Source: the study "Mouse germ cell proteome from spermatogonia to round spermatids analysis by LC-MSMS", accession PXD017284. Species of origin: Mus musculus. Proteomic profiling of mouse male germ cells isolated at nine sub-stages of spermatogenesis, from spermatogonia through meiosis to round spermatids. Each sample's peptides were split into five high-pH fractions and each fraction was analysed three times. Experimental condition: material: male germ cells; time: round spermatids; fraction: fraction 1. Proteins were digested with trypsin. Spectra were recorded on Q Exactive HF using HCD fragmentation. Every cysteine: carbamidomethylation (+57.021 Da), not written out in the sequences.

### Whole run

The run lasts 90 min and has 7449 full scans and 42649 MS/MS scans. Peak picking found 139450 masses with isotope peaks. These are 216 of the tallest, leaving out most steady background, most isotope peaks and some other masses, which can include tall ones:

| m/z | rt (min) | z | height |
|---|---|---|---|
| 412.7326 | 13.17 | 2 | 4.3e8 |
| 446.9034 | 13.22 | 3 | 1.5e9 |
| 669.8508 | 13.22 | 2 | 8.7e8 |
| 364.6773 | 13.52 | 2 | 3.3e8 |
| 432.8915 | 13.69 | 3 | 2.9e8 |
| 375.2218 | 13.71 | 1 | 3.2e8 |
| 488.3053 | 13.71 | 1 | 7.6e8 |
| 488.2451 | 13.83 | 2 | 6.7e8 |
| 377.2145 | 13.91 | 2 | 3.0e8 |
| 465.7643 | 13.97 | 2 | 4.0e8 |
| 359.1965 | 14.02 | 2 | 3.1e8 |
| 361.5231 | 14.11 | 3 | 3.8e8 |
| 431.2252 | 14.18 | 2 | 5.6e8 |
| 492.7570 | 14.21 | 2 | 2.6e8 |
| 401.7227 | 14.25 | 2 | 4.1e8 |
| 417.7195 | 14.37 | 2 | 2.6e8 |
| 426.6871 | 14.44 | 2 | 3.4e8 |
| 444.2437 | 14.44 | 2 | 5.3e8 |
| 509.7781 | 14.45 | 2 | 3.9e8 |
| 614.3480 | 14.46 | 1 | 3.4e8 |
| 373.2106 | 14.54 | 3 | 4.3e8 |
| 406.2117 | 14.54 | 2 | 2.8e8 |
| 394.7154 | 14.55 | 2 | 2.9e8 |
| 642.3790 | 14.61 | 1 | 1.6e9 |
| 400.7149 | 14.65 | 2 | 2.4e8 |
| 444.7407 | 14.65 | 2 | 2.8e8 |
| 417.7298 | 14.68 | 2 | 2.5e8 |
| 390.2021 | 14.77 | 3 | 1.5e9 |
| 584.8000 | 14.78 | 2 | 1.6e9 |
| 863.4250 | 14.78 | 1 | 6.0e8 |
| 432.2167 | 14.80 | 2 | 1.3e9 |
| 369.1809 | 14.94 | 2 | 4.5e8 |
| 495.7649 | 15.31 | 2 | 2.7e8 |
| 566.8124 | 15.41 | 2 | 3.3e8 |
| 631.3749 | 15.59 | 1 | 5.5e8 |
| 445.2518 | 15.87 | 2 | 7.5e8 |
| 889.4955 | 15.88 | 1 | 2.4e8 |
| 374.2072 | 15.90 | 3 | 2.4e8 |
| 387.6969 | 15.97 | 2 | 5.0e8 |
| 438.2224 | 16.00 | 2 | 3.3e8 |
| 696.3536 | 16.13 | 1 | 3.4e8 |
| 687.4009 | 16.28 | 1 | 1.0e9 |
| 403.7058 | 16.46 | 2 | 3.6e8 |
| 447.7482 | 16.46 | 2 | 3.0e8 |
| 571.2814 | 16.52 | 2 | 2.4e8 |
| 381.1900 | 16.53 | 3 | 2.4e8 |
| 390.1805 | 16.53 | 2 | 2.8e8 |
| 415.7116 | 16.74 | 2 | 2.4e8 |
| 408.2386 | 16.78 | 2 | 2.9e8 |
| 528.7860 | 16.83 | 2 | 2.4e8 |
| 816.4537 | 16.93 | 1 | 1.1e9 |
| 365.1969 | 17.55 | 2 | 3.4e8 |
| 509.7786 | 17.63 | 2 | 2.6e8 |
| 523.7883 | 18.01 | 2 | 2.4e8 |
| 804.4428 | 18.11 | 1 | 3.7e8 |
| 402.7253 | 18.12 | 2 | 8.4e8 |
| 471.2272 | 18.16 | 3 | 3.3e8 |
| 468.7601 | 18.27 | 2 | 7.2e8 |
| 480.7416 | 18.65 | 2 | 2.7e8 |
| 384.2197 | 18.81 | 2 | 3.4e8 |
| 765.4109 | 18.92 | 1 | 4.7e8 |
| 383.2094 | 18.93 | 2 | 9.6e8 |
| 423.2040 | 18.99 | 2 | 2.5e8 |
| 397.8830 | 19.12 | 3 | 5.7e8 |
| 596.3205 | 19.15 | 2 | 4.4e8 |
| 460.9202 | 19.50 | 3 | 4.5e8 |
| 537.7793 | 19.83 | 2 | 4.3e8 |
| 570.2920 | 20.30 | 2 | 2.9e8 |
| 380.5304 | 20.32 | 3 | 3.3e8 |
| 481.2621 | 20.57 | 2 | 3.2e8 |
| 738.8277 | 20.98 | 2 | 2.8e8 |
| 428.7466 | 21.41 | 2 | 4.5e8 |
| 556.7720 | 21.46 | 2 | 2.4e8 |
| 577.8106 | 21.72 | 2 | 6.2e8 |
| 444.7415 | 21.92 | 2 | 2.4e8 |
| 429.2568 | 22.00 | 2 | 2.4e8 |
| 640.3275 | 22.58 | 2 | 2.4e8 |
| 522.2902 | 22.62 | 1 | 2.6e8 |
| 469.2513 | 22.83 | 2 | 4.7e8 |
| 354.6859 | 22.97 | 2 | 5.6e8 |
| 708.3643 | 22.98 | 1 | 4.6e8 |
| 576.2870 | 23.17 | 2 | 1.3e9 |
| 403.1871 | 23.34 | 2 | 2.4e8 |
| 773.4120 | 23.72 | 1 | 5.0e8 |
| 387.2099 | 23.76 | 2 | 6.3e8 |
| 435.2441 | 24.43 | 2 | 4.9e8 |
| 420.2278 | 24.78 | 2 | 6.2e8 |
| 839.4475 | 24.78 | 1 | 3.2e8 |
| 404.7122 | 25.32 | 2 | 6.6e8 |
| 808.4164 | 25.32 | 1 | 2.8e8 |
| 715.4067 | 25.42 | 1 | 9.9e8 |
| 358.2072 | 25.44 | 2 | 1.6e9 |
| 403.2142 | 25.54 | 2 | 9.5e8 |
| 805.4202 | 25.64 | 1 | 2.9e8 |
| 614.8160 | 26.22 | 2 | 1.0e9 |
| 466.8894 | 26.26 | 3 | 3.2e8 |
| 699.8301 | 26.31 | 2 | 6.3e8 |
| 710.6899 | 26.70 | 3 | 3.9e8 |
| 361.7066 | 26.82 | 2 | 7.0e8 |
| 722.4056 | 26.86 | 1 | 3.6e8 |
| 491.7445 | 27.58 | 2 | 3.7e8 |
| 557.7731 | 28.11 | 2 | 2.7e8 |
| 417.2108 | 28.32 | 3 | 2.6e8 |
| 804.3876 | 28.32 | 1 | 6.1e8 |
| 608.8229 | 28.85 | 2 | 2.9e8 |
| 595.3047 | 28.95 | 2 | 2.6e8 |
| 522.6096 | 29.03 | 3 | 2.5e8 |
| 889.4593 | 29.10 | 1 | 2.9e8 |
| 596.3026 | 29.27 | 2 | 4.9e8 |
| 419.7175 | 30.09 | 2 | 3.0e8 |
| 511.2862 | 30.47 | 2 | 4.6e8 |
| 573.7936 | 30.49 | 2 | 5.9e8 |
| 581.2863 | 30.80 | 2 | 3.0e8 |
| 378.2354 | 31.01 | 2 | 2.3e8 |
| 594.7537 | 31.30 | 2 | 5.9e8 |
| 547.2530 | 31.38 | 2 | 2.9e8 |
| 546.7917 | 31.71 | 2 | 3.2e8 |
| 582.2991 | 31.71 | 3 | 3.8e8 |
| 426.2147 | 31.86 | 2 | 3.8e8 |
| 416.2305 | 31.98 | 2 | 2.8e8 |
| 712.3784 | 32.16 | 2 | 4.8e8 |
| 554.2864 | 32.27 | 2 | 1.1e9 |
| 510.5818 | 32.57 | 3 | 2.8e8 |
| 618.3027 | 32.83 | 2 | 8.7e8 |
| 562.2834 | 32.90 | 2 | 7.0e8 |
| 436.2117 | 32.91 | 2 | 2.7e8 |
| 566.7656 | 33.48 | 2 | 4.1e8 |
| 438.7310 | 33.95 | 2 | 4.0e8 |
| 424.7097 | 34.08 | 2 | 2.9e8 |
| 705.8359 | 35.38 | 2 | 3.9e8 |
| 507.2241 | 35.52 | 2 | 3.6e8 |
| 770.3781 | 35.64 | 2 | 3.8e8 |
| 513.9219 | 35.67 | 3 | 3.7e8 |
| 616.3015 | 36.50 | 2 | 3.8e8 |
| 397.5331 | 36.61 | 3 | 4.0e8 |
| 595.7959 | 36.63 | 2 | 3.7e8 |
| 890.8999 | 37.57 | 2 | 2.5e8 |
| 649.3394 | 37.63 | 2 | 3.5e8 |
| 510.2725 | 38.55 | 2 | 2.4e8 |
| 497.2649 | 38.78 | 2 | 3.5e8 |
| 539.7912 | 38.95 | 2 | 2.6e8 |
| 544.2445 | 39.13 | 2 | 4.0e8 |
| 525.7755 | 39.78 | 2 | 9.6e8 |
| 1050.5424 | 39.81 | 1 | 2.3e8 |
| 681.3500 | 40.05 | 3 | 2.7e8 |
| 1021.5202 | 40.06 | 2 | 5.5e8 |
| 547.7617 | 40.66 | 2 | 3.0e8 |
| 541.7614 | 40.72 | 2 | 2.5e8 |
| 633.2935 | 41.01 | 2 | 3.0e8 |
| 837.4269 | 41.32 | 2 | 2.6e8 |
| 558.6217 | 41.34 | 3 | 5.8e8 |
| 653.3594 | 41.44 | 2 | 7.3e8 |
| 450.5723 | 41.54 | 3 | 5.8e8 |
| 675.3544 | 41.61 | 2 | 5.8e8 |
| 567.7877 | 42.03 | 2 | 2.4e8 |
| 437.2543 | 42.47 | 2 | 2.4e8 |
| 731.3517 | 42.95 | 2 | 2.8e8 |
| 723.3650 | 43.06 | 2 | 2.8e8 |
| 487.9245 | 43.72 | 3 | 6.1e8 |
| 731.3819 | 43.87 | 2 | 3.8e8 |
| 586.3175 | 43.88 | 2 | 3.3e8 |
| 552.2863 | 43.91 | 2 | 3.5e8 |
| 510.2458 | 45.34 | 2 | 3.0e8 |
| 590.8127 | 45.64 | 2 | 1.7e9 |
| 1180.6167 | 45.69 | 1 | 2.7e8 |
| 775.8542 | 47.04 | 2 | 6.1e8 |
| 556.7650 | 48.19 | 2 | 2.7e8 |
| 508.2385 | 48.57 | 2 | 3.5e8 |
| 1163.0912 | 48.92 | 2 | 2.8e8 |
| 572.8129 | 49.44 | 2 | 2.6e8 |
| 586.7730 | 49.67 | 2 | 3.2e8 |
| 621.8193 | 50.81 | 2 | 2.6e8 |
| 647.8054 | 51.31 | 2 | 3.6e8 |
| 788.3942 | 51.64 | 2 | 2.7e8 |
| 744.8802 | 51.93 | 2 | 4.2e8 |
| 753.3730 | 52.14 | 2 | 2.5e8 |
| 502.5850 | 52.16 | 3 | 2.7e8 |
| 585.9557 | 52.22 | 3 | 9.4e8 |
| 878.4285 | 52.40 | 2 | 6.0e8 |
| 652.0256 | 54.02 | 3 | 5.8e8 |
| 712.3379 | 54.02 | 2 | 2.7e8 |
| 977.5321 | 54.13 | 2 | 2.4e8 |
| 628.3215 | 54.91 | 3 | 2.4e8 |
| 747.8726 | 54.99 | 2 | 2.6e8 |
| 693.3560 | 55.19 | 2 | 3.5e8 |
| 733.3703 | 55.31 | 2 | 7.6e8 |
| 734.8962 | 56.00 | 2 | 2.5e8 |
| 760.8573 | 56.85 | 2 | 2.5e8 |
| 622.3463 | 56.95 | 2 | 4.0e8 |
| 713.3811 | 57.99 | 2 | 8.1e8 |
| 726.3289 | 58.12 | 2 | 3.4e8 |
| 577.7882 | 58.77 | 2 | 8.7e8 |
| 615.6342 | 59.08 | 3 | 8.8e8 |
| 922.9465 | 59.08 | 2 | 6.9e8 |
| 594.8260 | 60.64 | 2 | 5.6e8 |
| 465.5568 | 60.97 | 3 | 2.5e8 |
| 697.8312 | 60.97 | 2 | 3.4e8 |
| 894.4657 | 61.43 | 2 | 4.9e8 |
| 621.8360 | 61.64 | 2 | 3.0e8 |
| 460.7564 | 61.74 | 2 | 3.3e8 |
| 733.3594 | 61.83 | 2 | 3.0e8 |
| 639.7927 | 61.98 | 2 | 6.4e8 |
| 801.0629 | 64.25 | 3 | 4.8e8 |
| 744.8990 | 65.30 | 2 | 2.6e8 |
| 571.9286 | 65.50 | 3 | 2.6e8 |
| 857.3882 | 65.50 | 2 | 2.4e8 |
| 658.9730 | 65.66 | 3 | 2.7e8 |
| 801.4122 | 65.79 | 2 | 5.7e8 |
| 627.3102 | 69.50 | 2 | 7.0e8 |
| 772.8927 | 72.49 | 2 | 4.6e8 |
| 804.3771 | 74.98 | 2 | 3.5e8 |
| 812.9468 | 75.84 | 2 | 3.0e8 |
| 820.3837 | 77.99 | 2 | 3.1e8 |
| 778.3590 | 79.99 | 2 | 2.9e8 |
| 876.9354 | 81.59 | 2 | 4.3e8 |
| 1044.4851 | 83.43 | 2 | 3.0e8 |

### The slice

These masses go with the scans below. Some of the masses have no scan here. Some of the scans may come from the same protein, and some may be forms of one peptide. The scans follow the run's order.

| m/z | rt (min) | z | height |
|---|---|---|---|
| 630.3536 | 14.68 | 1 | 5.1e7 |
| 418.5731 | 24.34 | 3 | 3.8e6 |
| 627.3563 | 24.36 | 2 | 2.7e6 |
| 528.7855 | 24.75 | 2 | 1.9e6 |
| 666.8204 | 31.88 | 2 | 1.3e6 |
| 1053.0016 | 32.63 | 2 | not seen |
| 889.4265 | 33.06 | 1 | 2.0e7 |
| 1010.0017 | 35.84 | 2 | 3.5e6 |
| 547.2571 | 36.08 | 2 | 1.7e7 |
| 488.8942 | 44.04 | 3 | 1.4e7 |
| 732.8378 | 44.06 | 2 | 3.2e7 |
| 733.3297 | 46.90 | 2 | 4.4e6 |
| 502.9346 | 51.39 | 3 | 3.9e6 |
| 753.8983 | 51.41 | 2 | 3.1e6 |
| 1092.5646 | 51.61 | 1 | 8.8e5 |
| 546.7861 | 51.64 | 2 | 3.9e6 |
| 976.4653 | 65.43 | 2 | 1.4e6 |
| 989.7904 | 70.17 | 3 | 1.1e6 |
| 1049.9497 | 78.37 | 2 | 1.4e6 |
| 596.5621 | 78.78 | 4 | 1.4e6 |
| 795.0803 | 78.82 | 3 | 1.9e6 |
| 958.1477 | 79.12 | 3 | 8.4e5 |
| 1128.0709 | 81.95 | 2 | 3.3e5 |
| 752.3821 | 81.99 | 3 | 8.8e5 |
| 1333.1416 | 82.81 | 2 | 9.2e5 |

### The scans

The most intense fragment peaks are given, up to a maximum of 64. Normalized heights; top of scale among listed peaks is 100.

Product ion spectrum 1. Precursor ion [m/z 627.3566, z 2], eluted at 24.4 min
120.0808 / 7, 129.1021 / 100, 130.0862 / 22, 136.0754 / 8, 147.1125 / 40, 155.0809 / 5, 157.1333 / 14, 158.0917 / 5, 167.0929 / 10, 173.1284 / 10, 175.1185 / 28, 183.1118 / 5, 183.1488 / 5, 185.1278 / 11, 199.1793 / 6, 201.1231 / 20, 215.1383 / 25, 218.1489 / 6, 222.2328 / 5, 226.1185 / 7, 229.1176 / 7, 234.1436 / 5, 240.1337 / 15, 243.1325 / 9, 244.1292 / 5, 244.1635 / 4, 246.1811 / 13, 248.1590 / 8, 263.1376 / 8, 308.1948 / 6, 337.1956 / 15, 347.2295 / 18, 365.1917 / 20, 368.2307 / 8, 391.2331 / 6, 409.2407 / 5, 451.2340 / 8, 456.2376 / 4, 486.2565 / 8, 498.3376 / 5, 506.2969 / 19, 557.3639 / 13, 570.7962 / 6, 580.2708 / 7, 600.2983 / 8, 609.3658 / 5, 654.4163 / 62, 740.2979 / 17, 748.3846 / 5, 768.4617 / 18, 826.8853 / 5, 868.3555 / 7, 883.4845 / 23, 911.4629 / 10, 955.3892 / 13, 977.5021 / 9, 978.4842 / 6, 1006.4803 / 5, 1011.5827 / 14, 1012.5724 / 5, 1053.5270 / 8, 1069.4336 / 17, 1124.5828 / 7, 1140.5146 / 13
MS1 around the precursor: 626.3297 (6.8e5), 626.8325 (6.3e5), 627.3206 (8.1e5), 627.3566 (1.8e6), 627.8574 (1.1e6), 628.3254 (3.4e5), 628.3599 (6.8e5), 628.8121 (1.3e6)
Matched peaks: 129.1021 -> y1-H2O, 654.4163 -> y6, 147.1125 -> y1, 215.1383 -> a2, 883.4845 -> y8, 130.0862 -> y1-NH3, 506.2969 -> y9²⁺, 347.2295 -> y3, 768.4617 -> y7, 1011.5827 -> y9, 557.3639 -> y5, 246.1811 -> y2, 243.1325 -> b2, 600.2983 -> b5, 486.2565 -> b4, 308.1948 -> int PPI
Top candidate: LEKDNPPITVK
Assignment confidence: 99%
Apparently also in the isolation window: LANSQCEFER, 2+, precursor 627.28. Ions: 175.1185 -> y1, 185.1278 -> b2, 580.2708 -> y4, 740.2979 -> y5, 868.3555 -> y6, 955.3892 -> y7, 1069.4336 -> y8

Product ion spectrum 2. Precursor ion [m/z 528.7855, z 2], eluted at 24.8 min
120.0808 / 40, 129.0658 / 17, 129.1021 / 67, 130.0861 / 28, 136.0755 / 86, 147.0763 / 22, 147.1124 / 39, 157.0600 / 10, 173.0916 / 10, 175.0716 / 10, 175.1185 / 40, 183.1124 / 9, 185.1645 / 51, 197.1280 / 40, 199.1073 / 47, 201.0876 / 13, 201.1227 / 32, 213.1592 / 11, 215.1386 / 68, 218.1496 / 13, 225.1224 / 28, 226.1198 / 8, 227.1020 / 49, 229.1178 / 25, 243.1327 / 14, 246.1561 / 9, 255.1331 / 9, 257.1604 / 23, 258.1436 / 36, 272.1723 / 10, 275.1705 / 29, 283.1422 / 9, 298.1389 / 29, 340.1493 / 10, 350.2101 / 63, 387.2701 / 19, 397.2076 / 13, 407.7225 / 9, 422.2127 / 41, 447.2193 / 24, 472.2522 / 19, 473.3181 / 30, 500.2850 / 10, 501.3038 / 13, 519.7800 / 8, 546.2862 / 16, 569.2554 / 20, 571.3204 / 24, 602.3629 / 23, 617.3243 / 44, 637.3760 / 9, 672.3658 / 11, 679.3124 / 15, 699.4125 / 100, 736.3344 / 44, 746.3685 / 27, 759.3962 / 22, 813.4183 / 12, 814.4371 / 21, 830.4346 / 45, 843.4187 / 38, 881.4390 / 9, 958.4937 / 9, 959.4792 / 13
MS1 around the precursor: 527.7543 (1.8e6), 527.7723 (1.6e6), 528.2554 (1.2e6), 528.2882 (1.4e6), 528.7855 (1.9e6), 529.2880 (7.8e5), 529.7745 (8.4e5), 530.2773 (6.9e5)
Matched peaks: 699.4125 -> y6, 215.1386 -> a2, 129.1021 -> y1-H2O, 350.2101 -> y6²⁺, 147.1124 -> y1, 473.3181 -> y4, 225.1224 -> b2-H2O, 130.0861 -> y1-NH3, 447.2193 -> b8-NH3²⁺, 602.3629 -> y5, 814.4371 -> y7, 243.1327 -> b2, 397.2076 -> int PEGL, 340.1493 -> b3-H2O, 407.7225 -> y7²⁺, 519.7800 -> precursor-H2O²⁺
Top candidate: ELDPEGLRK
Assignment confidence: 99%

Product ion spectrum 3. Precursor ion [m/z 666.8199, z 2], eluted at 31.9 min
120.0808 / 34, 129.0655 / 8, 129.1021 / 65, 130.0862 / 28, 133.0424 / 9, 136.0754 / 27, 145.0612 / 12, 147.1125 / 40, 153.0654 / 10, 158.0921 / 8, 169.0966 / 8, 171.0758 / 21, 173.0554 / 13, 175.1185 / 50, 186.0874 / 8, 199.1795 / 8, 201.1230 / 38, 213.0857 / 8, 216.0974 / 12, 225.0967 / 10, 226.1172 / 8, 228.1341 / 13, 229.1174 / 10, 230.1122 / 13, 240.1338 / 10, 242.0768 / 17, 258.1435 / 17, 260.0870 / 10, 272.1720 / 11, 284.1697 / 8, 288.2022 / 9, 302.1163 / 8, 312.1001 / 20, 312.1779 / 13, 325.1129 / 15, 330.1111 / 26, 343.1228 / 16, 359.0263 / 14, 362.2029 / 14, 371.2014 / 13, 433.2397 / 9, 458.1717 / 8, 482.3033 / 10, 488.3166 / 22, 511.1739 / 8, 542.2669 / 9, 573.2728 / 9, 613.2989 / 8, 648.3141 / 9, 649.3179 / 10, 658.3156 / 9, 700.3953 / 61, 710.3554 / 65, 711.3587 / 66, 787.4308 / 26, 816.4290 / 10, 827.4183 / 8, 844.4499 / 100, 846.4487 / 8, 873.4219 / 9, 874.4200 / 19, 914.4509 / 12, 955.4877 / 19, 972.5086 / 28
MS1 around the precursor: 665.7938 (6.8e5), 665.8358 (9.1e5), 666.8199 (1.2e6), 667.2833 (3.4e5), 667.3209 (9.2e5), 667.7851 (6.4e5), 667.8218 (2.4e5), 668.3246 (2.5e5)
Matched peaks: 844.4499 -> y8, 700.3953 -> y6, 175.1185 -> y1, 972.5086 -> y9, 787.4308 -> y7, 488.3166 -> y4, 955.4877 -> y9-NH3, 242.0768 -> b3-H2O, 343.1228 -> b4-H2O, 173.0554 -> b2, 145.0612 -> a2, 260.0870 -> b3, 288.2022 -> y2, 827.4183 -> y8-NH3, 158.0921 -> y1-NH3
Top candidate: N[+0.9840]GSTQGSPDTVLR
Assignment confidence: 98%

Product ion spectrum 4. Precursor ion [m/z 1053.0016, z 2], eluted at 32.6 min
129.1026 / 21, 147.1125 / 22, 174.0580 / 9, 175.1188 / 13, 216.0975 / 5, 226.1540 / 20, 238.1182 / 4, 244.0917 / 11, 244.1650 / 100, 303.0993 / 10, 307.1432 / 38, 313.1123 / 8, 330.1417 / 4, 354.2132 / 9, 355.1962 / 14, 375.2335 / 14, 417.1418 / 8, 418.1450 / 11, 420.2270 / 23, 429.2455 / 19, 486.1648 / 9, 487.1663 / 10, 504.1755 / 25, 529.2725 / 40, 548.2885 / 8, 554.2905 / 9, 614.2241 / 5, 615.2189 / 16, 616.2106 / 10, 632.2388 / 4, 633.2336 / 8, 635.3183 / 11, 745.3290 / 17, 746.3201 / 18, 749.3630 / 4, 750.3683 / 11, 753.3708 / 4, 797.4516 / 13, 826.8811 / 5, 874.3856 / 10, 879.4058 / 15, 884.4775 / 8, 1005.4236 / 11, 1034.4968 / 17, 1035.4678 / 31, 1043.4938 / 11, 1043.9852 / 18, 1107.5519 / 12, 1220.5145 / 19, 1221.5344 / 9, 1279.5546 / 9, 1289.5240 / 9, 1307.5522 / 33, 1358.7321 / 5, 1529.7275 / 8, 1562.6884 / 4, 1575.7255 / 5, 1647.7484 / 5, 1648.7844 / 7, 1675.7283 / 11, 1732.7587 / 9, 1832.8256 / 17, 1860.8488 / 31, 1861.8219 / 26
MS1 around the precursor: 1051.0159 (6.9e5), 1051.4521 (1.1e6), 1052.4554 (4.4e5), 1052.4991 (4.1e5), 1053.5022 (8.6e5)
Matched peaks: 244.1650 -> y2, 529.2725 -> b5, 1307.5522 -> b12, 1860.8488 -> b18, 147.1125 -> y1, 129.1026 -> y1-H2O, 226.1540 -> y2-H2O, 1220.5145 -> b11, 429.2455 -> y4, 1043.9852 -> precursor-NH3²⁺, 355.1962 -> y3-NH3, 797.4516 -> y8, 1005.4236 -> b9, 1675.7283 -> b16, 1043.4938 -> precursor-H2O²⁺, 874.3856 -> b8, 1289.5240 -> b12-H2O, 1279.5546 -> a12, 1732.7587 -> b17, 554.2905 -> int PTGLGQ, 354.2132 -> y3-H2O, 884.4775 -> y9, 1575.7255 -> y15, 216.0975 -> int SQ, 1562.6884 -> b15
Top candidate: RLSGDSEEMSQSPTGLGQPK isolated at M+1
Assignment confidence: 99%

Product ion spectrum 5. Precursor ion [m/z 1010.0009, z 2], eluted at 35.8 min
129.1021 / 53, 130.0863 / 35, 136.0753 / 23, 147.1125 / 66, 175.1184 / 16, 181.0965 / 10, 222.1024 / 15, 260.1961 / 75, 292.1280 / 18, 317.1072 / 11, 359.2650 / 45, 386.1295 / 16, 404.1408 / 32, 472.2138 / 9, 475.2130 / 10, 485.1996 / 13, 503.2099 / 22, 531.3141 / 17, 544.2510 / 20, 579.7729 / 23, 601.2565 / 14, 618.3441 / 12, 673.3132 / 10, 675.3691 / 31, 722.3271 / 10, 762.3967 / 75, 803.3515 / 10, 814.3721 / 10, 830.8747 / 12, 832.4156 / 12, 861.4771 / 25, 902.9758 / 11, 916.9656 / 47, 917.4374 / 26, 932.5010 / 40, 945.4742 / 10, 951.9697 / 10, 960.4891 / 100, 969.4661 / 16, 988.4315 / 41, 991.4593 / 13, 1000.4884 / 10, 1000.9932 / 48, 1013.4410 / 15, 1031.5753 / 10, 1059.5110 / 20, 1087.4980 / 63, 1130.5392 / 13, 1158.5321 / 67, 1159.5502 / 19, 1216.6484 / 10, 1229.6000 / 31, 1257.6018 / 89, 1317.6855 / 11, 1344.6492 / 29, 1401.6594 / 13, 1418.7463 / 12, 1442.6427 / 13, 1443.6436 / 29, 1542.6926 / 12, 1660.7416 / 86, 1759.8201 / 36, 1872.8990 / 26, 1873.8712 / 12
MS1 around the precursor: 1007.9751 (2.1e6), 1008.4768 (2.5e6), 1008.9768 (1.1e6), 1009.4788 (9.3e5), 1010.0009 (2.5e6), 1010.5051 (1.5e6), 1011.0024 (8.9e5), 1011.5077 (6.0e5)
Matched peaks: 1257.6018 -> b13, 1660.7416 -> b18, 762.3967 -> y8, 260.1961 -> y2, 1158.5321 -> b12, 147.1125 -> y1, 1087.4980 -> b11, 129.1021 -> y1-H2O, 1000.9932 -> precursor-H2O²⁺, 916.9656 -> y19²⁺, 359.2650 -> y3, 988.4315 -> b10, 932.5010 -> y10, 1759.8201 -> b19, 130.0863 -> y1-NH3, 675.3691 -> y7, 1344.6492 -> b14, 1872.8990 -> b20, 861.4771 -> y9, 579.7729 -> b12²⁺, 1059.5110 -> a11, 544.2510 -> b11²⁺, 531.3141 -> y5, 601.2565 -> b5, 1401.6594 -> b15, 1130.5392 -> a12, 618.3441 -> y6, 830.8747 -> b18²⁺, 1418.7463 -> y16, 1317.6855 -> y15, 317.1072 -> int GSGD, 803.3515 -> b7, 1216.6484 -> y14, 1031.5753 -> y11, 472.2138 -> b4
Top candidate: ADREETTGGAVAVSGSGDVLK
Assignment confidence: 99%

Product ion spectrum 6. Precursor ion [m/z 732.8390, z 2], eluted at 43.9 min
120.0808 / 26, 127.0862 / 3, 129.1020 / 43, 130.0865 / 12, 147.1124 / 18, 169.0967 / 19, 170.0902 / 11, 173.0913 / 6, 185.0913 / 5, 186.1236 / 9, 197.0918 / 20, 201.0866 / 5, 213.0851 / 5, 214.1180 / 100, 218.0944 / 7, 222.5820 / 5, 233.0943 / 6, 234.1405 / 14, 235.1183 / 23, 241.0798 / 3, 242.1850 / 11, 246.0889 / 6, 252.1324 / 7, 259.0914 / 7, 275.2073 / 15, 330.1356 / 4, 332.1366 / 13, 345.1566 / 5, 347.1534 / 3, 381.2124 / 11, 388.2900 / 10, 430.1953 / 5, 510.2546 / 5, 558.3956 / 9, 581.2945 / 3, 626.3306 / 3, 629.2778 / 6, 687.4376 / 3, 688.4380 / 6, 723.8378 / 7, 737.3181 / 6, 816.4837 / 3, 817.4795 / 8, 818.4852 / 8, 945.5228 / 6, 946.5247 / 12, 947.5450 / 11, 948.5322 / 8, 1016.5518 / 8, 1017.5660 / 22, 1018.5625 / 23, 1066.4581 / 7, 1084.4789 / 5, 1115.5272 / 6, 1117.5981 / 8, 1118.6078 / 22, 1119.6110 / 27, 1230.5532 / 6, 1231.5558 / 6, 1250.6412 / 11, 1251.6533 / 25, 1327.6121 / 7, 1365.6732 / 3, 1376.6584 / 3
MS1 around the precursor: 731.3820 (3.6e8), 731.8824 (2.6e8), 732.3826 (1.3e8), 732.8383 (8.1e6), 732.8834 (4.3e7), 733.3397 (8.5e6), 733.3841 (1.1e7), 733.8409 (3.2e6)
Matched peaks: 129.1020 -> y1-H2O, 120.0808 -> F immonium, 235.1183 -> b2, 147.1124 -> y1, 234.1405 -> y2, 332.1366 -> b3-H2O, 130.0865 -> y1-NH3, 381.2124 -> y3, 1327.6121 -> y12, 1066.4581 -> b10-H2O, 723.8378 -> precursor-H2O²⁺, 1115.5272 -> y10, 737.3181 -> b7, 1231.5558 -> b11, 1230.5532 -> y11, 510.2546 -> y4, 1084.4789 -> b10, 581.2945 -> y5
Top candidate: HPDSSVNFAEFSK
Assignment confidence: 98%
Apparently also in the isolation window: VNMTAEEEGLLKK, 2+, precursor 731.38. Ions: 214.1180 -> b2, 275.2073 -> y2, 345.1566 -> b3, 388.2900 -> y3, 558.3956 -> y5, 687.4376 -> y6, 816.4837 -> y7, 945.5228 -> y8

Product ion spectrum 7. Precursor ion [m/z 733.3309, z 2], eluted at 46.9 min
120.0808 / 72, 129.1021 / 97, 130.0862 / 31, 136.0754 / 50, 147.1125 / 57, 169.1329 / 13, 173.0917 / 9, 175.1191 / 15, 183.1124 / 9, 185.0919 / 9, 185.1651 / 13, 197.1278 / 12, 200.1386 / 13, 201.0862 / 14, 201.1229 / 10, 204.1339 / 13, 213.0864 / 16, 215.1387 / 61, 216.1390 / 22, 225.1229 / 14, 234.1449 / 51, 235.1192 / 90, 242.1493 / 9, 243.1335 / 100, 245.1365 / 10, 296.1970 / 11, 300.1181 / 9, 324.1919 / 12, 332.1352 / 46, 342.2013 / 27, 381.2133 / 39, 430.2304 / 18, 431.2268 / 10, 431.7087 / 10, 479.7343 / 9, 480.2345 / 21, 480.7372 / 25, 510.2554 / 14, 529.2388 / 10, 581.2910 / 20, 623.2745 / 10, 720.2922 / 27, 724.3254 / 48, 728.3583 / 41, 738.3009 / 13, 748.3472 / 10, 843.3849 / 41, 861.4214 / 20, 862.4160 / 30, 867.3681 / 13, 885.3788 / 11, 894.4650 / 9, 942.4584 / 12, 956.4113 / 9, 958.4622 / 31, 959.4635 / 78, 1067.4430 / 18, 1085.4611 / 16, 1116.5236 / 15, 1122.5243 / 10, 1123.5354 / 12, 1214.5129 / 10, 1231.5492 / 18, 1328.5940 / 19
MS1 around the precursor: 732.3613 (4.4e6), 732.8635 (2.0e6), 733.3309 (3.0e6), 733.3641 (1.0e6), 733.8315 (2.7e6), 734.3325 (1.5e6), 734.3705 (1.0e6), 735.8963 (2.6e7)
Compared with scan 6, the neutral mass is about 0.98 Da heavier. The peaks in common include scan 6's b2, y1, y2, y3, y4 and y5. Moved by the same mass: scan 6's b7 to 738.3009, b10 to 1085.4611, y10 to 1116.5236, y11 to 1231.5492, y12 to 1328.5940.
Matched peaks: 129.1021 -> y1-H2O, 235.1192 -> b2, 120.0808 -> F immonium, 147.1125 -> y1, 234.1449 -> y2, 724.3254 -> precursor-H2O²⁺, 332.1352 -> b3-H2O, 728.3583 -> y6, 843.3849 -> y7, 381.2133 -> y3, 130.0862 -> y1-NH3, 720.2922 -> b7-H2O, 581.2910 -> y5, 1328.5940 -> y12, 1067.4430 -> b10-H2O, 1231.5492 -> y11, 213.0864 -> int PD, 1085.4611 -> b10, 1116.5236 -> y10, 510.2554 -> y4, 201.0862 -> int AE, 738.3009 -> b7, 867.3681 -> b8-H2O, 942.4584 -> y8, 885.3788 -> b8, 1214.5129 -> b11-H2O, 623.2745 -> b6, 956.4113 -> b9, 185.0919 -> int PD-CO, 300.1181 -> int PDS, 173.0917 -> int AE-CO
Top candidate: HPDSSVN[+0.9840]FAEFSK
Assignment confidence: 99%

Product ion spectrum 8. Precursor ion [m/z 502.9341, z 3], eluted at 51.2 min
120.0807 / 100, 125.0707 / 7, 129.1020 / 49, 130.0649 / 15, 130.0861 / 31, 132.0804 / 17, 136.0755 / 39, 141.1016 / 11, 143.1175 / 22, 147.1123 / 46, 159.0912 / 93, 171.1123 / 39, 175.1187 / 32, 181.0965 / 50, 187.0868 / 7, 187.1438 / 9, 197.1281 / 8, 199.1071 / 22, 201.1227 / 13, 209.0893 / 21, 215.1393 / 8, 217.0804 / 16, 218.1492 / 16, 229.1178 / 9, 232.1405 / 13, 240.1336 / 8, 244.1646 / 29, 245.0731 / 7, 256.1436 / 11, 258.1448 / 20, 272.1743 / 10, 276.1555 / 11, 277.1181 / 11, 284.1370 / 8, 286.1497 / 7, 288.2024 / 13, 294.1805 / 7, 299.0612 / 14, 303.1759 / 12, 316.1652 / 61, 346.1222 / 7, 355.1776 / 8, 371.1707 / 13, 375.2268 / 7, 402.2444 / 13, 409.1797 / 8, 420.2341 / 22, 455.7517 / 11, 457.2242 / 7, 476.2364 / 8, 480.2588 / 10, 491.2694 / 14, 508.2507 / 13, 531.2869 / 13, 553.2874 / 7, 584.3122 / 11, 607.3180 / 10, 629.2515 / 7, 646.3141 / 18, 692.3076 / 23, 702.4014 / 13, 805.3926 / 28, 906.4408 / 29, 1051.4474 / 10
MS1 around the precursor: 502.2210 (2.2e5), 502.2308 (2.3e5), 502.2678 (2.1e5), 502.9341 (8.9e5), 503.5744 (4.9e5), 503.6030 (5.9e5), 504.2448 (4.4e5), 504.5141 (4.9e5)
Matched peaks: 159.0912 -> W immonium, 129.1020 -> y1-H2O, 147.1123 -> y1, 130.0861 -> y1-NH3, 805.3926 -> b7, 199.1071 -> a2, 420.2341 -> y7²⁺, 209.0893 -> b2-H2O, 258.1448 -> y2-H2O, 491.2694 -> y9²⁺, 702.4014 -> y6, 508.2507 -> b4-H2O, 455.7517 -> y8²⁺, 276.1555 -> y2, 584.3122 -> y10²⁺, 607.3180 -> b11-H2O²⁺, 409.1797 -> int AAHE, 375.2268 -> y3
Top candidate: EPLWAAHEVVVEK
Assignment confidence: 99%

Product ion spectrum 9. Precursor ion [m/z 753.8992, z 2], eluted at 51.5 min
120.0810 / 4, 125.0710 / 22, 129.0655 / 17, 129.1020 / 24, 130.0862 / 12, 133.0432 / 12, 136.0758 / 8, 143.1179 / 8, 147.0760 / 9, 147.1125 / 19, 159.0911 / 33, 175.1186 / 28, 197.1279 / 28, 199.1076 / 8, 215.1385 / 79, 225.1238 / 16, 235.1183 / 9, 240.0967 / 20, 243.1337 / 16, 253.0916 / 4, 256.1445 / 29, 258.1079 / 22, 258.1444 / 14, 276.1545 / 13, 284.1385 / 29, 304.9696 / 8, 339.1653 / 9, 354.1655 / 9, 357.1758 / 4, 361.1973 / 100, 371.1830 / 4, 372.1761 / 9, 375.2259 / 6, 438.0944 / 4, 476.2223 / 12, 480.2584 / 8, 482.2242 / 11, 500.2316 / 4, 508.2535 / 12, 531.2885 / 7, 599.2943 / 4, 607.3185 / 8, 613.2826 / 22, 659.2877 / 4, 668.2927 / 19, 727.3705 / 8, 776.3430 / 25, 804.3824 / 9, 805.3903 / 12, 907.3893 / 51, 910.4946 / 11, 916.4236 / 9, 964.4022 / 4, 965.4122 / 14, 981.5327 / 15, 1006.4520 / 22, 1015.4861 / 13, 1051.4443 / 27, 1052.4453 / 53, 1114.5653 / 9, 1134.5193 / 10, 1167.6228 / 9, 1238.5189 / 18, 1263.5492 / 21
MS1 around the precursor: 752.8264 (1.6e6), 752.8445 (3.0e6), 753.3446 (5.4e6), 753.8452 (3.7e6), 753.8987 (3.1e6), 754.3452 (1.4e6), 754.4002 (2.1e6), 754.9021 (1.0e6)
The same neutral mass as scan 8, at another charge and at about the same time. Recurring here: scan 8's b7, y1, y2 and y3.
Matched peaks: 159.0911 -> W immonium, 129.1020 -> y1-H2O, 147.1125 -> y1, 981.5327 -> y9, 258.1444 -> y2-H2O, 1015.4861 -> b9-H2O, 276.1545 -> y2, 130.0862 -> y1-NH3, 508.2535 -> b4-H2O, 805.3903 -> b7, 910.4946 -> y8, 1114.5653 -> b10-H2O, 1167.6228 -> y10, 916.4236 -> b8-H2O, 199.1076 -> a2, 607.3185 -> b11-H2O²⁺, 375.2259 -> y3
Top candidate: EPLWAAHEVVVEK
Assignment confidence: 85%
Also possible: ELPWAAHEVVVEK (prob. 10%)

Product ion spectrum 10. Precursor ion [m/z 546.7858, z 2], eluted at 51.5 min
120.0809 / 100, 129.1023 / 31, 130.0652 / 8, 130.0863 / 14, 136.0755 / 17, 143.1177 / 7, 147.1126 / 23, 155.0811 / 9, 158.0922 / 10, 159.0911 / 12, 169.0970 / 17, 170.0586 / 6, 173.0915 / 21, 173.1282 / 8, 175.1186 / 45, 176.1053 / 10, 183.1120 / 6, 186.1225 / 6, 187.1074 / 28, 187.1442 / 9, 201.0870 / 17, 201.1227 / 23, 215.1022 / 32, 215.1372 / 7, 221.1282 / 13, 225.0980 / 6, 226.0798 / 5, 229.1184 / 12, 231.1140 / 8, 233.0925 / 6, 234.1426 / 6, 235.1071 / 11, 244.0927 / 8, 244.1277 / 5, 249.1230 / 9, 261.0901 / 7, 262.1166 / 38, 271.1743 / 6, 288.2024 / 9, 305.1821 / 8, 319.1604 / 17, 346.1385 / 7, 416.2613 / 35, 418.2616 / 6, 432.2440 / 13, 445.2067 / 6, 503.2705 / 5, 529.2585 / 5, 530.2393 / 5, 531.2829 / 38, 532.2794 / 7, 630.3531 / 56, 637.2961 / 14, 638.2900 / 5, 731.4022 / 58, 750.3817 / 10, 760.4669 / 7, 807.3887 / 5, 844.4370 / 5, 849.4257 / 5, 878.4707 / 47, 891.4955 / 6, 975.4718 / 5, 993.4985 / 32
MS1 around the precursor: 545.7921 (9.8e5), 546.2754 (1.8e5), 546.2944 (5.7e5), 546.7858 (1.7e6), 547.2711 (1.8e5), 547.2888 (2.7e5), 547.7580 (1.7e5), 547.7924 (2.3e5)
Matched peaks: 120.0809 -> F immonium, 731.4022 -> y6, 630.3531 -> y5, 878.4707 -> y7, 175.1186 -> y1, 531.2829 -> y4, 416.2613 -> y3, 215.1022 -> b2, 993.4985 -> y8, 187.1074 -> a2, 201.1227 -> int TV, 221.1282 -> int FT-CO, 158.0922 -> y1-NH3, 249.1230 -> int FT, 288.2024 -> y2, 231.1140 -> int FT-H2O, 173.1282 -> int TV-CO, 244.0927 -> int DQ, 445.2067 -> b4-H2O, 183.1120 -> int TV-H2O, 271.1743 -> y2-NH3
Top candidate: VN[+0.9840]FTVDQIR
Assignment confidence: 99%

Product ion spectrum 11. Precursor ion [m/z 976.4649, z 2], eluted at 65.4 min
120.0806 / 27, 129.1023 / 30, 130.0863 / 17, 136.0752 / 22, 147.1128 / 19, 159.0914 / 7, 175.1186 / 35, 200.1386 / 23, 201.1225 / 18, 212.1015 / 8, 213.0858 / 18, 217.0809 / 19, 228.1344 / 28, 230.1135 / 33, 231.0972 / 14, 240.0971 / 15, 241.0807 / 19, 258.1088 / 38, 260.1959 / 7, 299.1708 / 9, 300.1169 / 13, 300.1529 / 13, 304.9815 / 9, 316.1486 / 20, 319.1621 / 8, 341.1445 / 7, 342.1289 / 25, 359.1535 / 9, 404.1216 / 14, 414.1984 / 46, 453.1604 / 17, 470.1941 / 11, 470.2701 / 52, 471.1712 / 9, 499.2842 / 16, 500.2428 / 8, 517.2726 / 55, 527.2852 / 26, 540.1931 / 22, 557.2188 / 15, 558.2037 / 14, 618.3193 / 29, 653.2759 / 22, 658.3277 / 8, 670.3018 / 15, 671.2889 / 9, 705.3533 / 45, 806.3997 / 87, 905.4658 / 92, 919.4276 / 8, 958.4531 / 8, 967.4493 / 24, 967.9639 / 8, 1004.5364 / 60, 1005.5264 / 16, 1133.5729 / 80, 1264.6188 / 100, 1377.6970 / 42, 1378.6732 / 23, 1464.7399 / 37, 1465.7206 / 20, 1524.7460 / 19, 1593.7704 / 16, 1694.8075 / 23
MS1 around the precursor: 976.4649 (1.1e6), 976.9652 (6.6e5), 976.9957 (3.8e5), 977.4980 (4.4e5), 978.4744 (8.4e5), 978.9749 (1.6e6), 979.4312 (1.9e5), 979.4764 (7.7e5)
Matched peaks: 1264.6188 -> y12, 905.4658 -> y9, 806.3997 -> y8, 1133.5729 -> y11, 1004.5364 -> y10, 517.2726 -> y5, 705.3533 -> y7, 1377.6970 -> y13, 258.1088 -> b2, 1464.7399 -> y14, 175.1186 -> y1, 230.1135 -> a2, 618.3193 -> y6, 342.1289 -> b3-NH3, 967.4493 -> precursor-H2O²⁺, 1694.8075 -> y16, 217.0809 -> int ES, 241.0807 -> b2-NH3, 201.1225 -> int SL, 213.0858 -> int ET-H2O, 1593.7704 -> y15, 670.3018 -> b6-H2O, 557.2188 -> b5-H2O, 240.0971 -> b2-H2O, 231.0972 -> int ET, 558.2037 -> b5-NH3, 470.1941 -> b4-H2O, 359.1535 -> b3, 471.1712 -> b4-NH3, 671.2889 -> b6-NH3, 500.2428 -> y5-NH3, 967.9639 -> precursor-NH3²⁺, 341.1445 -> b3-H2O
Top candidate: QETESLMEVVTSTPSSAR
Assignment confidence: 99%

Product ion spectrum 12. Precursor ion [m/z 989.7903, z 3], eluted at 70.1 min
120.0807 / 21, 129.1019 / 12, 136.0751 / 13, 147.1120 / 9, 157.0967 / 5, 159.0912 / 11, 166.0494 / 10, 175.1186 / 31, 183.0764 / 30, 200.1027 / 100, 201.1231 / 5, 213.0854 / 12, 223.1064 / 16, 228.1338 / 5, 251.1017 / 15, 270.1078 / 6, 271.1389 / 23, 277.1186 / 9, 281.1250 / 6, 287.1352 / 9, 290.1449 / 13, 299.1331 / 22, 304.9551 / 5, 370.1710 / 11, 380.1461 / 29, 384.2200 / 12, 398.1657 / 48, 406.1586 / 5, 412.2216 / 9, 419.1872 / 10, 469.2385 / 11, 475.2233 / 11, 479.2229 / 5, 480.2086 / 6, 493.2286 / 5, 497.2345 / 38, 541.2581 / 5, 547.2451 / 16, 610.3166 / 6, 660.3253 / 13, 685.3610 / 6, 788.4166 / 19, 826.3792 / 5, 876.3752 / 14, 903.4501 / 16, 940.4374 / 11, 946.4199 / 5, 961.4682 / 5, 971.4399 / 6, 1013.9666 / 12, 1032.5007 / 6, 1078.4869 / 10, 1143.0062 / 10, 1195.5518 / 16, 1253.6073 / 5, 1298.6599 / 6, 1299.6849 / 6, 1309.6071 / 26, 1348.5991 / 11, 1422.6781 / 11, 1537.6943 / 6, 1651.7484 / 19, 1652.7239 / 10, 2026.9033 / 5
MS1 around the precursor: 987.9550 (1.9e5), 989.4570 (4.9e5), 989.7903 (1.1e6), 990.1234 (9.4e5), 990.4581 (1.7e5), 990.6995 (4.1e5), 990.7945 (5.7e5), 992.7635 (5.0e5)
Matched peaks: 200.1027 -> b2, 175.1186 -> y1, 183.0764 -> b2-NH3, 1309.6071 -> y10, 271.1389 -> b3, 299.1331 -> int PSN, 120.0807 -> F immonium, 1651.7484 -> y13, 788.4166 -> y6, 903.4501 -> y7, 547.2451 -> y4, 1195.5518 -> y9, 290.1449 -> y2, 660.3253 -> y5, 136.0751 -> Y immonium, 1013.9666 -> y16²⁺, 940.4374 -> b9, 370.1710 -> int APSN, 1422.6781 -> y11, 1348.5991 -> y22²⁺, 1143.0062 -> y18²⁺, 419.1872 -> y3, 1078.4869 -> y17²⁺, 277.1186 -> int EF, 281.1250 -> int PSN-H2O, 1537.6943 -> y12, 1032.5007 -> y8, 406.1586 -> int EEF, 541.2581 -> int PSNLE, 826.3792 -> y13²⁺, 228.1338 -> int NL, 2026.9033 -> y16
Top candidate: AQAPSNLEEFEVNDLNYEDKLQEDR isolated at M+1
Assignment confidence: 99%

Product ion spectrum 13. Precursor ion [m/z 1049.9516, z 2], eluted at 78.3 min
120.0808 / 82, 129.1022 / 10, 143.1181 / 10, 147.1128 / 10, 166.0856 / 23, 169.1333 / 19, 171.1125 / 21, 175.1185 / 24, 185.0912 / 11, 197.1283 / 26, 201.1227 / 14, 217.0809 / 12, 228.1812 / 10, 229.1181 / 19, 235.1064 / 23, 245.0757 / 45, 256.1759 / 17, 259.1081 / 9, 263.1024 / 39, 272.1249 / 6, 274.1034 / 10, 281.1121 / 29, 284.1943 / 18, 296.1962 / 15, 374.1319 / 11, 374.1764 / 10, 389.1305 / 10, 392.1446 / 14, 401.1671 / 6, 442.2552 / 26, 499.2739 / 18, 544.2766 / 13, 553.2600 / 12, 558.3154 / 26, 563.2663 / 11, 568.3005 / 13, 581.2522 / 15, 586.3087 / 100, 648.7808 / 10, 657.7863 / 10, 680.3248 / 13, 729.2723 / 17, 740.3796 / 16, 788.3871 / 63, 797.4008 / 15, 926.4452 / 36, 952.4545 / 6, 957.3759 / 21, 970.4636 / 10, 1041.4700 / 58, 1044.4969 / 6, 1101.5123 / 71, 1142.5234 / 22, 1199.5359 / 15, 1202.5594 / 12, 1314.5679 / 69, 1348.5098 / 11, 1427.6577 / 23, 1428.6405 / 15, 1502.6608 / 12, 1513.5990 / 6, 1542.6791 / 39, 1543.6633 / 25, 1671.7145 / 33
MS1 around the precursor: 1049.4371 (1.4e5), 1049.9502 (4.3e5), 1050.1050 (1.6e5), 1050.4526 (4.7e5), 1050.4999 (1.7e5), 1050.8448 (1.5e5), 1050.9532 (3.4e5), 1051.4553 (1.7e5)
Matched peaks: 586.3087 -> b5, 120.0808 -> F immonium, 1314.5679 -> b13, 1041.4700 -> b10, 245.0757 -> int ED, 263.1024 -> y2-H2O, 1542.6791 -> b15, 926.4452 -> b9, 1671.7145 -> b16, 281.1121 -> y2, 558.3154 -> a5, 442.2552 -> b3, 1427.6577 -> b14, 166.0856 -> y1, 1142.5234 -> b11, 957.3759 -> y8, 229.1181 -> int DL, 499.2739 -> b4, 256.1759 -> b2, 740.3796 -> b7, 1199.5359 -> b12, 797.4008 -> b8, 392.1446 -> int DEF, 201.1227 -> int DL-CO, 568.3005 -> b5-H2O, 217.0809 -> int DT, 185.0912 -> int SP, 374.1319 -> int DEF-H2O, 274.1034 -> int DTG, 657.7863 -> b13²⁺, 648.7808 -> b13-H2O²⁺, 389.1305 -> int DTGD, 228.1812 -> a2, 401.1671 -> int GDLD, 1513.5990 -> y14
Top candidate: RVWGSPGGEDTGDLDEFDF
Assignment confidence: 99%

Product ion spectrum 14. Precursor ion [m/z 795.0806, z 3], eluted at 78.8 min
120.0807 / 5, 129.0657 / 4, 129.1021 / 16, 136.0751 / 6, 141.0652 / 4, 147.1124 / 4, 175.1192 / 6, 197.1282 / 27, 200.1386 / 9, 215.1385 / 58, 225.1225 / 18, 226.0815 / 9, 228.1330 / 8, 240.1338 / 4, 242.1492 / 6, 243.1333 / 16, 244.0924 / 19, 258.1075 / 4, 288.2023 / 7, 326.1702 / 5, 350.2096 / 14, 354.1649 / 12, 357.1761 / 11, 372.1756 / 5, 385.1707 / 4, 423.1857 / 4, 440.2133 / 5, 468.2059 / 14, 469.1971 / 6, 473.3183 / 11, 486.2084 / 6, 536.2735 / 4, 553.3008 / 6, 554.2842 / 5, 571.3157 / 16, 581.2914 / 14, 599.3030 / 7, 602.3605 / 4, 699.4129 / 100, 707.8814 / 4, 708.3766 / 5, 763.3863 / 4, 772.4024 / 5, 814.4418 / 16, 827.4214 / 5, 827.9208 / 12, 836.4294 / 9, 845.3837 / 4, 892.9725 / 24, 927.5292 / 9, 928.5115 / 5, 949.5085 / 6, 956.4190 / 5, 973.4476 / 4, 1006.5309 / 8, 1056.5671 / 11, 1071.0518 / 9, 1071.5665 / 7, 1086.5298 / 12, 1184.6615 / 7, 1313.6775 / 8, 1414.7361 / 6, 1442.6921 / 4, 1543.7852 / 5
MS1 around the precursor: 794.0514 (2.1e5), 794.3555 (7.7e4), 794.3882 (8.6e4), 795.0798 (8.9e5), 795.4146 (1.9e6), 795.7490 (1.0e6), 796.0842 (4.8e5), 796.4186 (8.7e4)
Compared with scan 2, this peptide measures about 1326.66 Da heavier. Recurring here: that scan's b2, y1, y4, y5, y6, y6²⁺ and y7. Shifted by that mass, divided by the ion's charge: scan 2's y7²⁺ to 1071.0518 (y18²⁺ here).
Matched peaks: 699.4129 -> y6, 215.1385 -> a2, 892.9725 -> y15²⁺, 244.0924 -> int EN, 225.1225 -> b2-H2O, 243.1333 -> b2, 129.1021 -> y1-H2O, 814.4418 -> y7, 581.2914 -> b5-H2O, 350.2096 -> y6²⁺, 468.2059 -> b4-H2O, 827.9208 -> y14-NH3²⁺, 354.1649 -> b3-H2O, 473.3183 -> y4, 1056.5671 -> y9, 357.1761 -> int LEN, 836.4294 -> y14²⁺, 226.0815 -> int EN-H2O, 200.1386 -> y3-NH3²⁺, 1071.0518 -> y18²⁺, 927.5292 -> y8, 1006.5309 -> y17²⁺, 228.1330 -> int NI, 1184.6615 -> y10, 599.3030 -> b5, 242.1492 -> int IQ, 469.1971 -> b4-NH3, 949.5085 -> y16²⁺, 1414.7361 -> y12, 827.4214 -> y14-H2O²⁺, 1543.7852 -> y13, 772.4024 -> y13²⁺, 326.1702 -> int LDP, 708.3766 -> y12²⁺ M+1, 372.1756 -> b3, 147.1124 -> y1, 258.1075 -> int QE, 707.8814 -> y12²⁺, 602.3605 -> y5, 763.3863 -> y13-H2O²⁺
Top candidate: ELENIIQETEKELDPEGLRK
Assignment confidence: 99%

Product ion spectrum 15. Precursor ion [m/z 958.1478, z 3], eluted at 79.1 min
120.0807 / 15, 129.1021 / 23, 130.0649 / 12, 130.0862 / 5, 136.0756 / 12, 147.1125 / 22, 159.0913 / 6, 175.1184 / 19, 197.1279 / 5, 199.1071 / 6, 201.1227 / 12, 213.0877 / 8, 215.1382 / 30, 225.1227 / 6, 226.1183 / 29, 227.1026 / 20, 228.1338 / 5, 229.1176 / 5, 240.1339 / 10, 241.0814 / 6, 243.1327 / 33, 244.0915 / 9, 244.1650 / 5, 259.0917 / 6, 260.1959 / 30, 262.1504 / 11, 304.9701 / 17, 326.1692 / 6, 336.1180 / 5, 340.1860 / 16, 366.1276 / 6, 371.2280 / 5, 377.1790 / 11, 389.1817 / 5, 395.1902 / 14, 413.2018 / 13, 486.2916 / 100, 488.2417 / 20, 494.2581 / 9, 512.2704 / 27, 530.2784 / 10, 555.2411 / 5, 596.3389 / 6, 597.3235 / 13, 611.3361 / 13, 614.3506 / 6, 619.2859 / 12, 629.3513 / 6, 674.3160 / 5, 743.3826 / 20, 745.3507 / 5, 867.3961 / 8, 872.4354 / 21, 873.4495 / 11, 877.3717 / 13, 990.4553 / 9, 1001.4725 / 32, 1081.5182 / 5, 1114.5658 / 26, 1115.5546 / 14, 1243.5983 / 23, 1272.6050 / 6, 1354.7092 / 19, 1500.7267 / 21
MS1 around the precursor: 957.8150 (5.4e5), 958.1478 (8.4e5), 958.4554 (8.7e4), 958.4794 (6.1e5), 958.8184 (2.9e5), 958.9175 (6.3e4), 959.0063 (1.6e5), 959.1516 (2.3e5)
Matched peaks: 486.2916 -> y4, 243.1327 -> b2, 1001.4725 -> b10, 260.1959 -> y2, 215.1382 -> a2, 226.1183 -> int QP, 512.2704 -> b5-H2O, 1114.5658 -> y9, 129.1021 -> y1-H2O, 1243.5983 -> y10, 147.1125 -> y1, 872.4354 -> y7, 1500.7267 -> y13, 227.1026 -> int PE, 743.3826 -> y6, 340.1860 -> int PEL, 597.3235 -> y5-NH3, 611.3361 -> b6-H2O, 413.2018 -> b4-H2O, 201.1227 -> int SL, 530.2784 -> b5, 259.0917 -> int EE, 199.1071 -> int PE-CO, 614.3506 -> y5, 225.1227 -> b2-H2O, 326.1692 -> b3-H2O, 596.3389 -> y5-H2O, 629.3513 -> b6, 241.0814 -> int EE-H2O, 371.2280 -> y3-H2O, 130.0862 -> y1-NH3
Top candidate: ELTSVVAEN[+0.9840]GTGLVGSLELEEEQPELK isolated at M+1
Assignment confidence: 90%

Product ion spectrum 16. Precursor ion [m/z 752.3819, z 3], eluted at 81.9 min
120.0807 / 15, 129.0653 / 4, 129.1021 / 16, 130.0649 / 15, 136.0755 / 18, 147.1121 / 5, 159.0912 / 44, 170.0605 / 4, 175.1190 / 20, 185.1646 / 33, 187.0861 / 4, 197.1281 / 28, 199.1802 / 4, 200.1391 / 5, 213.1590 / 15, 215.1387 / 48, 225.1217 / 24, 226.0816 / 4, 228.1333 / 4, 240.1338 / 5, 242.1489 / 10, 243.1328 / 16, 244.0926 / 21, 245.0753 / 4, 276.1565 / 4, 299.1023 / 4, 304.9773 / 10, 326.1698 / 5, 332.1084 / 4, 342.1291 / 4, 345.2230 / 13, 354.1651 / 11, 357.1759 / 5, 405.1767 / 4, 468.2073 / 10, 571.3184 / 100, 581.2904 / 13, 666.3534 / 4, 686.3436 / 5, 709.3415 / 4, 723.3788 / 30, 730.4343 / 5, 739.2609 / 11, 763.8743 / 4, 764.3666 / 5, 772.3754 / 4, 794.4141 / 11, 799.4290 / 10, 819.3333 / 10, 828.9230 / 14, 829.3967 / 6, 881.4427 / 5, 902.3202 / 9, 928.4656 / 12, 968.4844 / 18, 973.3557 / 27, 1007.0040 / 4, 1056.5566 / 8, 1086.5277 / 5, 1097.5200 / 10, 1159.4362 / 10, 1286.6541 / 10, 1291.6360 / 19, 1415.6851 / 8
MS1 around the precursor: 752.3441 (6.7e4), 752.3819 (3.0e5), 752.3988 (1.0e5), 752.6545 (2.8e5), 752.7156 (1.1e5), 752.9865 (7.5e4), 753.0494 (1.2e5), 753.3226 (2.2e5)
Compared with scan 14, this peptide measures about 128.10 Da lighter. Shared peaks include that scan's b2. Shifted by that mass: scan 14's y4 to 345.2230 (y3 here), y6 to 571.3184 (y5 here), y7 to 686.3436 (y6 here), y8 to 799.4290 (y7 here), y9 to 928.4656 (y8 here).
Matched peaks: 571.3184 -> y5, 215.1387 -> a2, 225.1217 -> b2-H2O, 244.0926 -> int EN, 175.1190 -> y1, 243.1328 -> b2, 828.9230 -> y14²⁺, 581.2904 -> b5-H2O, 345.2230 -> y3, 928.4656 -> y8, 354.1651 -> b3-H2O, 1286.6541 -> y11, 799.4290 -> y7, 242.1489 -> int IQ, 468.2073 -> b4-H2O, 1415.6851 -> y12, 1056.5566 -> y9, 326.1698 -> int LDP, 686.3436 -> y6, 357.1759 -> int LEN, 200.1391 -> int NI-CO, 772.3754 -> y13²⁺, 228.1333 -> int NI, 342.1291 -> int DPE, 763.8743 -> y13-NH3²⁺, 226.0816 -> int EN-H2O, 1007.0040 -> y17²⁺
Top candidate: ELENIIQETEKELDPEGLR
Assignment confidence: 99%

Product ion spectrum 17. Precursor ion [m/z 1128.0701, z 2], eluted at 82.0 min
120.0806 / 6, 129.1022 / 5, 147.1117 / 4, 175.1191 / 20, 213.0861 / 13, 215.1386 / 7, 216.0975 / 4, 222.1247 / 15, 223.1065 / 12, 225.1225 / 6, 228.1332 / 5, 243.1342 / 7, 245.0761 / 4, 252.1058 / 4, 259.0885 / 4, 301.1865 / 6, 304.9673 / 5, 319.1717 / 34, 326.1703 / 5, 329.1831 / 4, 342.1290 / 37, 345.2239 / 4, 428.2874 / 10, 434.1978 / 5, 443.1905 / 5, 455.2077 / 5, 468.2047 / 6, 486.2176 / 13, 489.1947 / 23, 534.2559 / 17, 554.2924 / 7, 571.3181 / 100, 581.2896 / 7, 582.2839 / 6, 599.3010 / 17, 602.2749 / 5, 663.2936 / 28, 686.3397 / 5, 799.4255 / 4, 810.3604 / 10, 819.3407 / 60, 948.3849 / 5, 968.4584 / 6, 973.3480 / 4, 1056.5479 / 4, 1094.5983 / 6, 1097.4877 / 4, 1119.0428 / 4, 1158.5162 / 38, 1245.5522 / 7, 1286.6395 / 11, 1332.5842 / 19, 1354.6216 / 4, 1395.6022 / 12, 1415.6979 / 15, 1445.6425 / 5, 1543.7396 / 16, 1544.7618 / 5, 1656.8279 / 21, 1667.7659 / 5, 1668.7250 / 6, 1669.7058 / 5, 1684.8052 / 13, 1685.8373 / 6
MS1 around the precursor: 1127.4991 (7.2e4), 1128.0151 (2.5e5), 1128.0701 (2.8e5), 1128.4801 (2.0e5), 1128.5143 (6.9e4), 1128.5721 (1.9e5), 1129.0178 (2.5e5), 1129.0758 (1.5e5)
The same neutral mass as scan 16, in a different charge state and at about the same time. Recurring here: that scan's y1, y3, y5, y6, y7, y9, y11 and y12.
Matched peaks: 571.3181 -> y5, 342.1290 -> int DPE, 1656.8279 -> y14, 175.1191 -> y1, 599.3010 -> b5, 1543.7396 -> y13, 1415.6979 -> y12, 486.2176 -> b4, 1684.8052 -> b14, 1286.6395 -> y11, 554.2924 -> y5-NH3, 581.2896 -> b5-H2O, 215.1386 -> a2, 243.1342 -> b2, 225.1225 -> b2-H2O, 582.2839 -> b5-NH3, 468.2047 -> b4-H2O, 326.1703 -> int LDP, 686.3397 -> y6, 1667.7659 -> b14-NH3, 455.2077 -> int ELDP, 345.2239 -> y3, 1056.5479 -> y9, 799.4255 -> y7, 1119.0428 -> precursor-H2O²⁺
Top candidate: ELENIIQETEKELDPEGLR
Assignment confidence: 99%

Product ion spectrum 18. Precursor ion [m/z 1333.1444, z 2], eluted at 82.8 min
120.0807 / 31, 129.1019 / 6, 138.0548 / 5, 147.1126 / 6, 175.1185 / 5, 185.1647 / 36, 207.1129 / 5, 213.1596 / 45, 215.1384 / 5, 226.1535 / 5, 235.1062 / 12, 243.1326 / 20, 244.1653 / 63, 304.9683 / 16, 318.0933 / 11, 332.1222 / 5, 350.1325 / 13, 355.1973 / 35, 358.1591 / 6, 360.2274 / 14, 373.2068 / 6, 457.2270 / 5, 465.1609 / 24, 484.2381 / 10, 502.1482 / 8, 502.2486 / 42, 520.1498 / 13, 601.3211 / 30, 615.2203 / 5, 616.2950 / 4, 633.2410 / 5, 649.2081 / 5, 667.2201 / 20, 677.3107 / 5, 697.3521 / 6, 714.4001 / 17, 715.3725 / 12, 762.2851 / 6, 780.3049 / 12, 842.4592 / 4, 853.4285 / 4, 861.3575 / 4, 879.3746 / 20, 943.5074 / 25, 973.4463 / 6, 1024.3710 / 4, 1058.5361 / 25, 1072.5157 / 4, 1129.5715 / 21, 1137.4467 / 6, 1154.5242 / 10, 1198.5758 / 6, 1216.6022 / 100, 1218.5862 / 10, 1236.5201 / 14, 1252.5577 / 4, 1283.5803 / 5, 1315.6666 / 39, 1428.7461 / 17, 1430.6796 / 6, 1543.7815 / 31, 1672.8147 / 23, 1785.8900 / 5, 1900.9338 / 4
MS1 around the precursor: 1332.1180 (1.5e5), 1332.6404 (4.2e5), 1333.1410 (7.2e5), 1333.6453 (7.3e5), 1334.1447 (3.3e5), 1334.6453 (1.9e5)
Matched peaks: 1216.6022 -> y11, 244.1653 -> y2, 213.1596 -> b2, 502.2486 -> y4, 1315.6666 -> y12, 185.1647 -> a2, 355.1973 -> y3-H2O, 1543.7815 -> y14, 120.0807 -> F immonium, 601.3211 -> y5, 943.5074 -> y8, 1058.5361 -> y9, 465.1609 -> int FSDD, 1672.8147 -> y15, 1129.5715 -> y10, 243.1326 -> int LE, 879.3746 -> b8, 1428.7461 -> y13, 714.4001 -> y6, 1236.5201 -> b11, 360.2274 -> b3, 350.1325 -> int FSD, 235.1062 -> int FS, 318.0933 -> int SDD, 484.2381 -> y4-H2O, 1430.6796 -> b13-H2O, 147.1126 -> y1, 358.1591 -> int DLE, 373.2068 -> y3, 129.1019 -> y1-H2O, 1785.8900 -> y16, 677.3107 -> b6, 226.1535 -> y2-H2O, 457.2270 -> int EDLV, 332.1222 -> int FSD-H2O, 207.1129 -> int FS-CO, 215.1384 -> int LE-CO, 1900.9338 -> y17, 861.3575 -> b8-H2O, 842.4592 -> y7
Top candidate: VIFSDDSDLEDLVSADTQLVEEPK isolated at M+1
Assignment confidence: 99%

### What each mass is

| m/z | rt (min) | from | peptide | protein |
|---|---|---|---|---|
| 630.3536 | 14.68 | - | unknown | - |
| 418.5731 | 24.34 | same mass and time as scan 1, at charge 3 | LEKDNPPITVK | Espl1 |
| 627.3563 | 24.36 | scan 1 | LEKDNPPITVK | Espl1 |
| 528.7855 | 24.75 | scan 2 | ELDPEGLRK | Os9 |
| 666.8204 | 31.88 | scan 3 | N[+0.9840]GSTQGSPDTVLR | Espl1 |
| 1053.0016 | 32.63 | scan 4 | RLSGDSEEMSQSPTGLGQPK isolated at M+1 | Baz2a |
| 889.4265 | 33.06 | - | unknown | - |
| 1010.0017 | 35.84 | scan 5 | ADREETTGGAVAVSGSGDVLK | Baz2a |
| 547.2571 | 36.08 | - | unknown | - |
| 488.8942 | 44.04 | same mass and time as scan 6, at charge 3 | HPDSSVNFAEFSK | Hmgb2 |
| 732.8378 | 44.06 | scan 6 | HPDSSVNFAEFSK | Hmgb2 |
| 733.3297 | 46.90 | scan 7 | HPDSSVN[+0.9840]FAEFSK | Hmgb2 |
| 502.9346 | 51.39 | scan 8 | EPLWAAHEVVVEK | Baz2a |
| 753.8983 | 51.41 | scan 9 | EPLWAAHEVVVEK | Baz2a |
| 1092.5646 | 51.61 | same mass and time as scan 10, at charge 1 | VN[+0.9840]FTVDQIR | Eef2 |
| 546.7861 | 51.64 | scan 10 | VN[+0.9840]FTVDQIR | Eef2 |
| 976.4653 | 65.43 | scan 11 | QETESLMEVVTSTPSSAR | Baz2a |
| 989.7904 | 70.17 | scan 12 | AQAPSNLEEFEVNDLNYEDKLQEDR isolated at M+1 | Espl1 |
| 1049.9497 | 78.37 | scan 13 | RVWGSPGGEDTGDLDEFDF | Os9 |
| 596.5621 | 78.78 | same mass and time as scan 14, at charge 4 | ELENIIQETEKELDPEGLRK | Os9 |
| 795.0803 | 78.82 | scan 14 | ELENIIQETEKELDPEGLRK | Os9 |
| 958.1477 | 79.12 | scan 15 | ELTSVVAEN[+0.9840]GTGLVGSLELEEEQPELK isolated at M+1 | Baz2a |
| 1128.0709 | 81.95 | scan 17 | ELENIIQETEKELDPEGLR | Os9 |
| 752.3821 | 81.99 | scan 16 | ELENIIQETEKELDPEGLR | Os9 |
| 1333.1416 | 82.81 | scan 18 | VIFSDDSDLEDLVSADTQLVEEPK isolated at M+1 | Espl1 |

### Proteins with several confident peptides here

- Scans 1, 3, 12 and 18: 4 peptides of Separin (Espl1, P60330). These scans cover residues 107-119, 698-722, 1388-1411 and 1726-1736 of its 2118 residues.
- Scans 2, 13, 14, 16 and 17: 4 peptides of Protein OS-9 (Os9, Q8K2C7). These scans cover residues 468-487 and 654-672 of its 672 residues.
- Scans 4, 5, 8, 9, 11 and 15: 5 peptides of Bromodomain adjacent to zinc finger domain protein 2A (Baz2a, Q91YE5). These scans cover residues 222-248, 515-535, 1142-1159, 1372-1391 and 1590-1602 of its 1889 residues.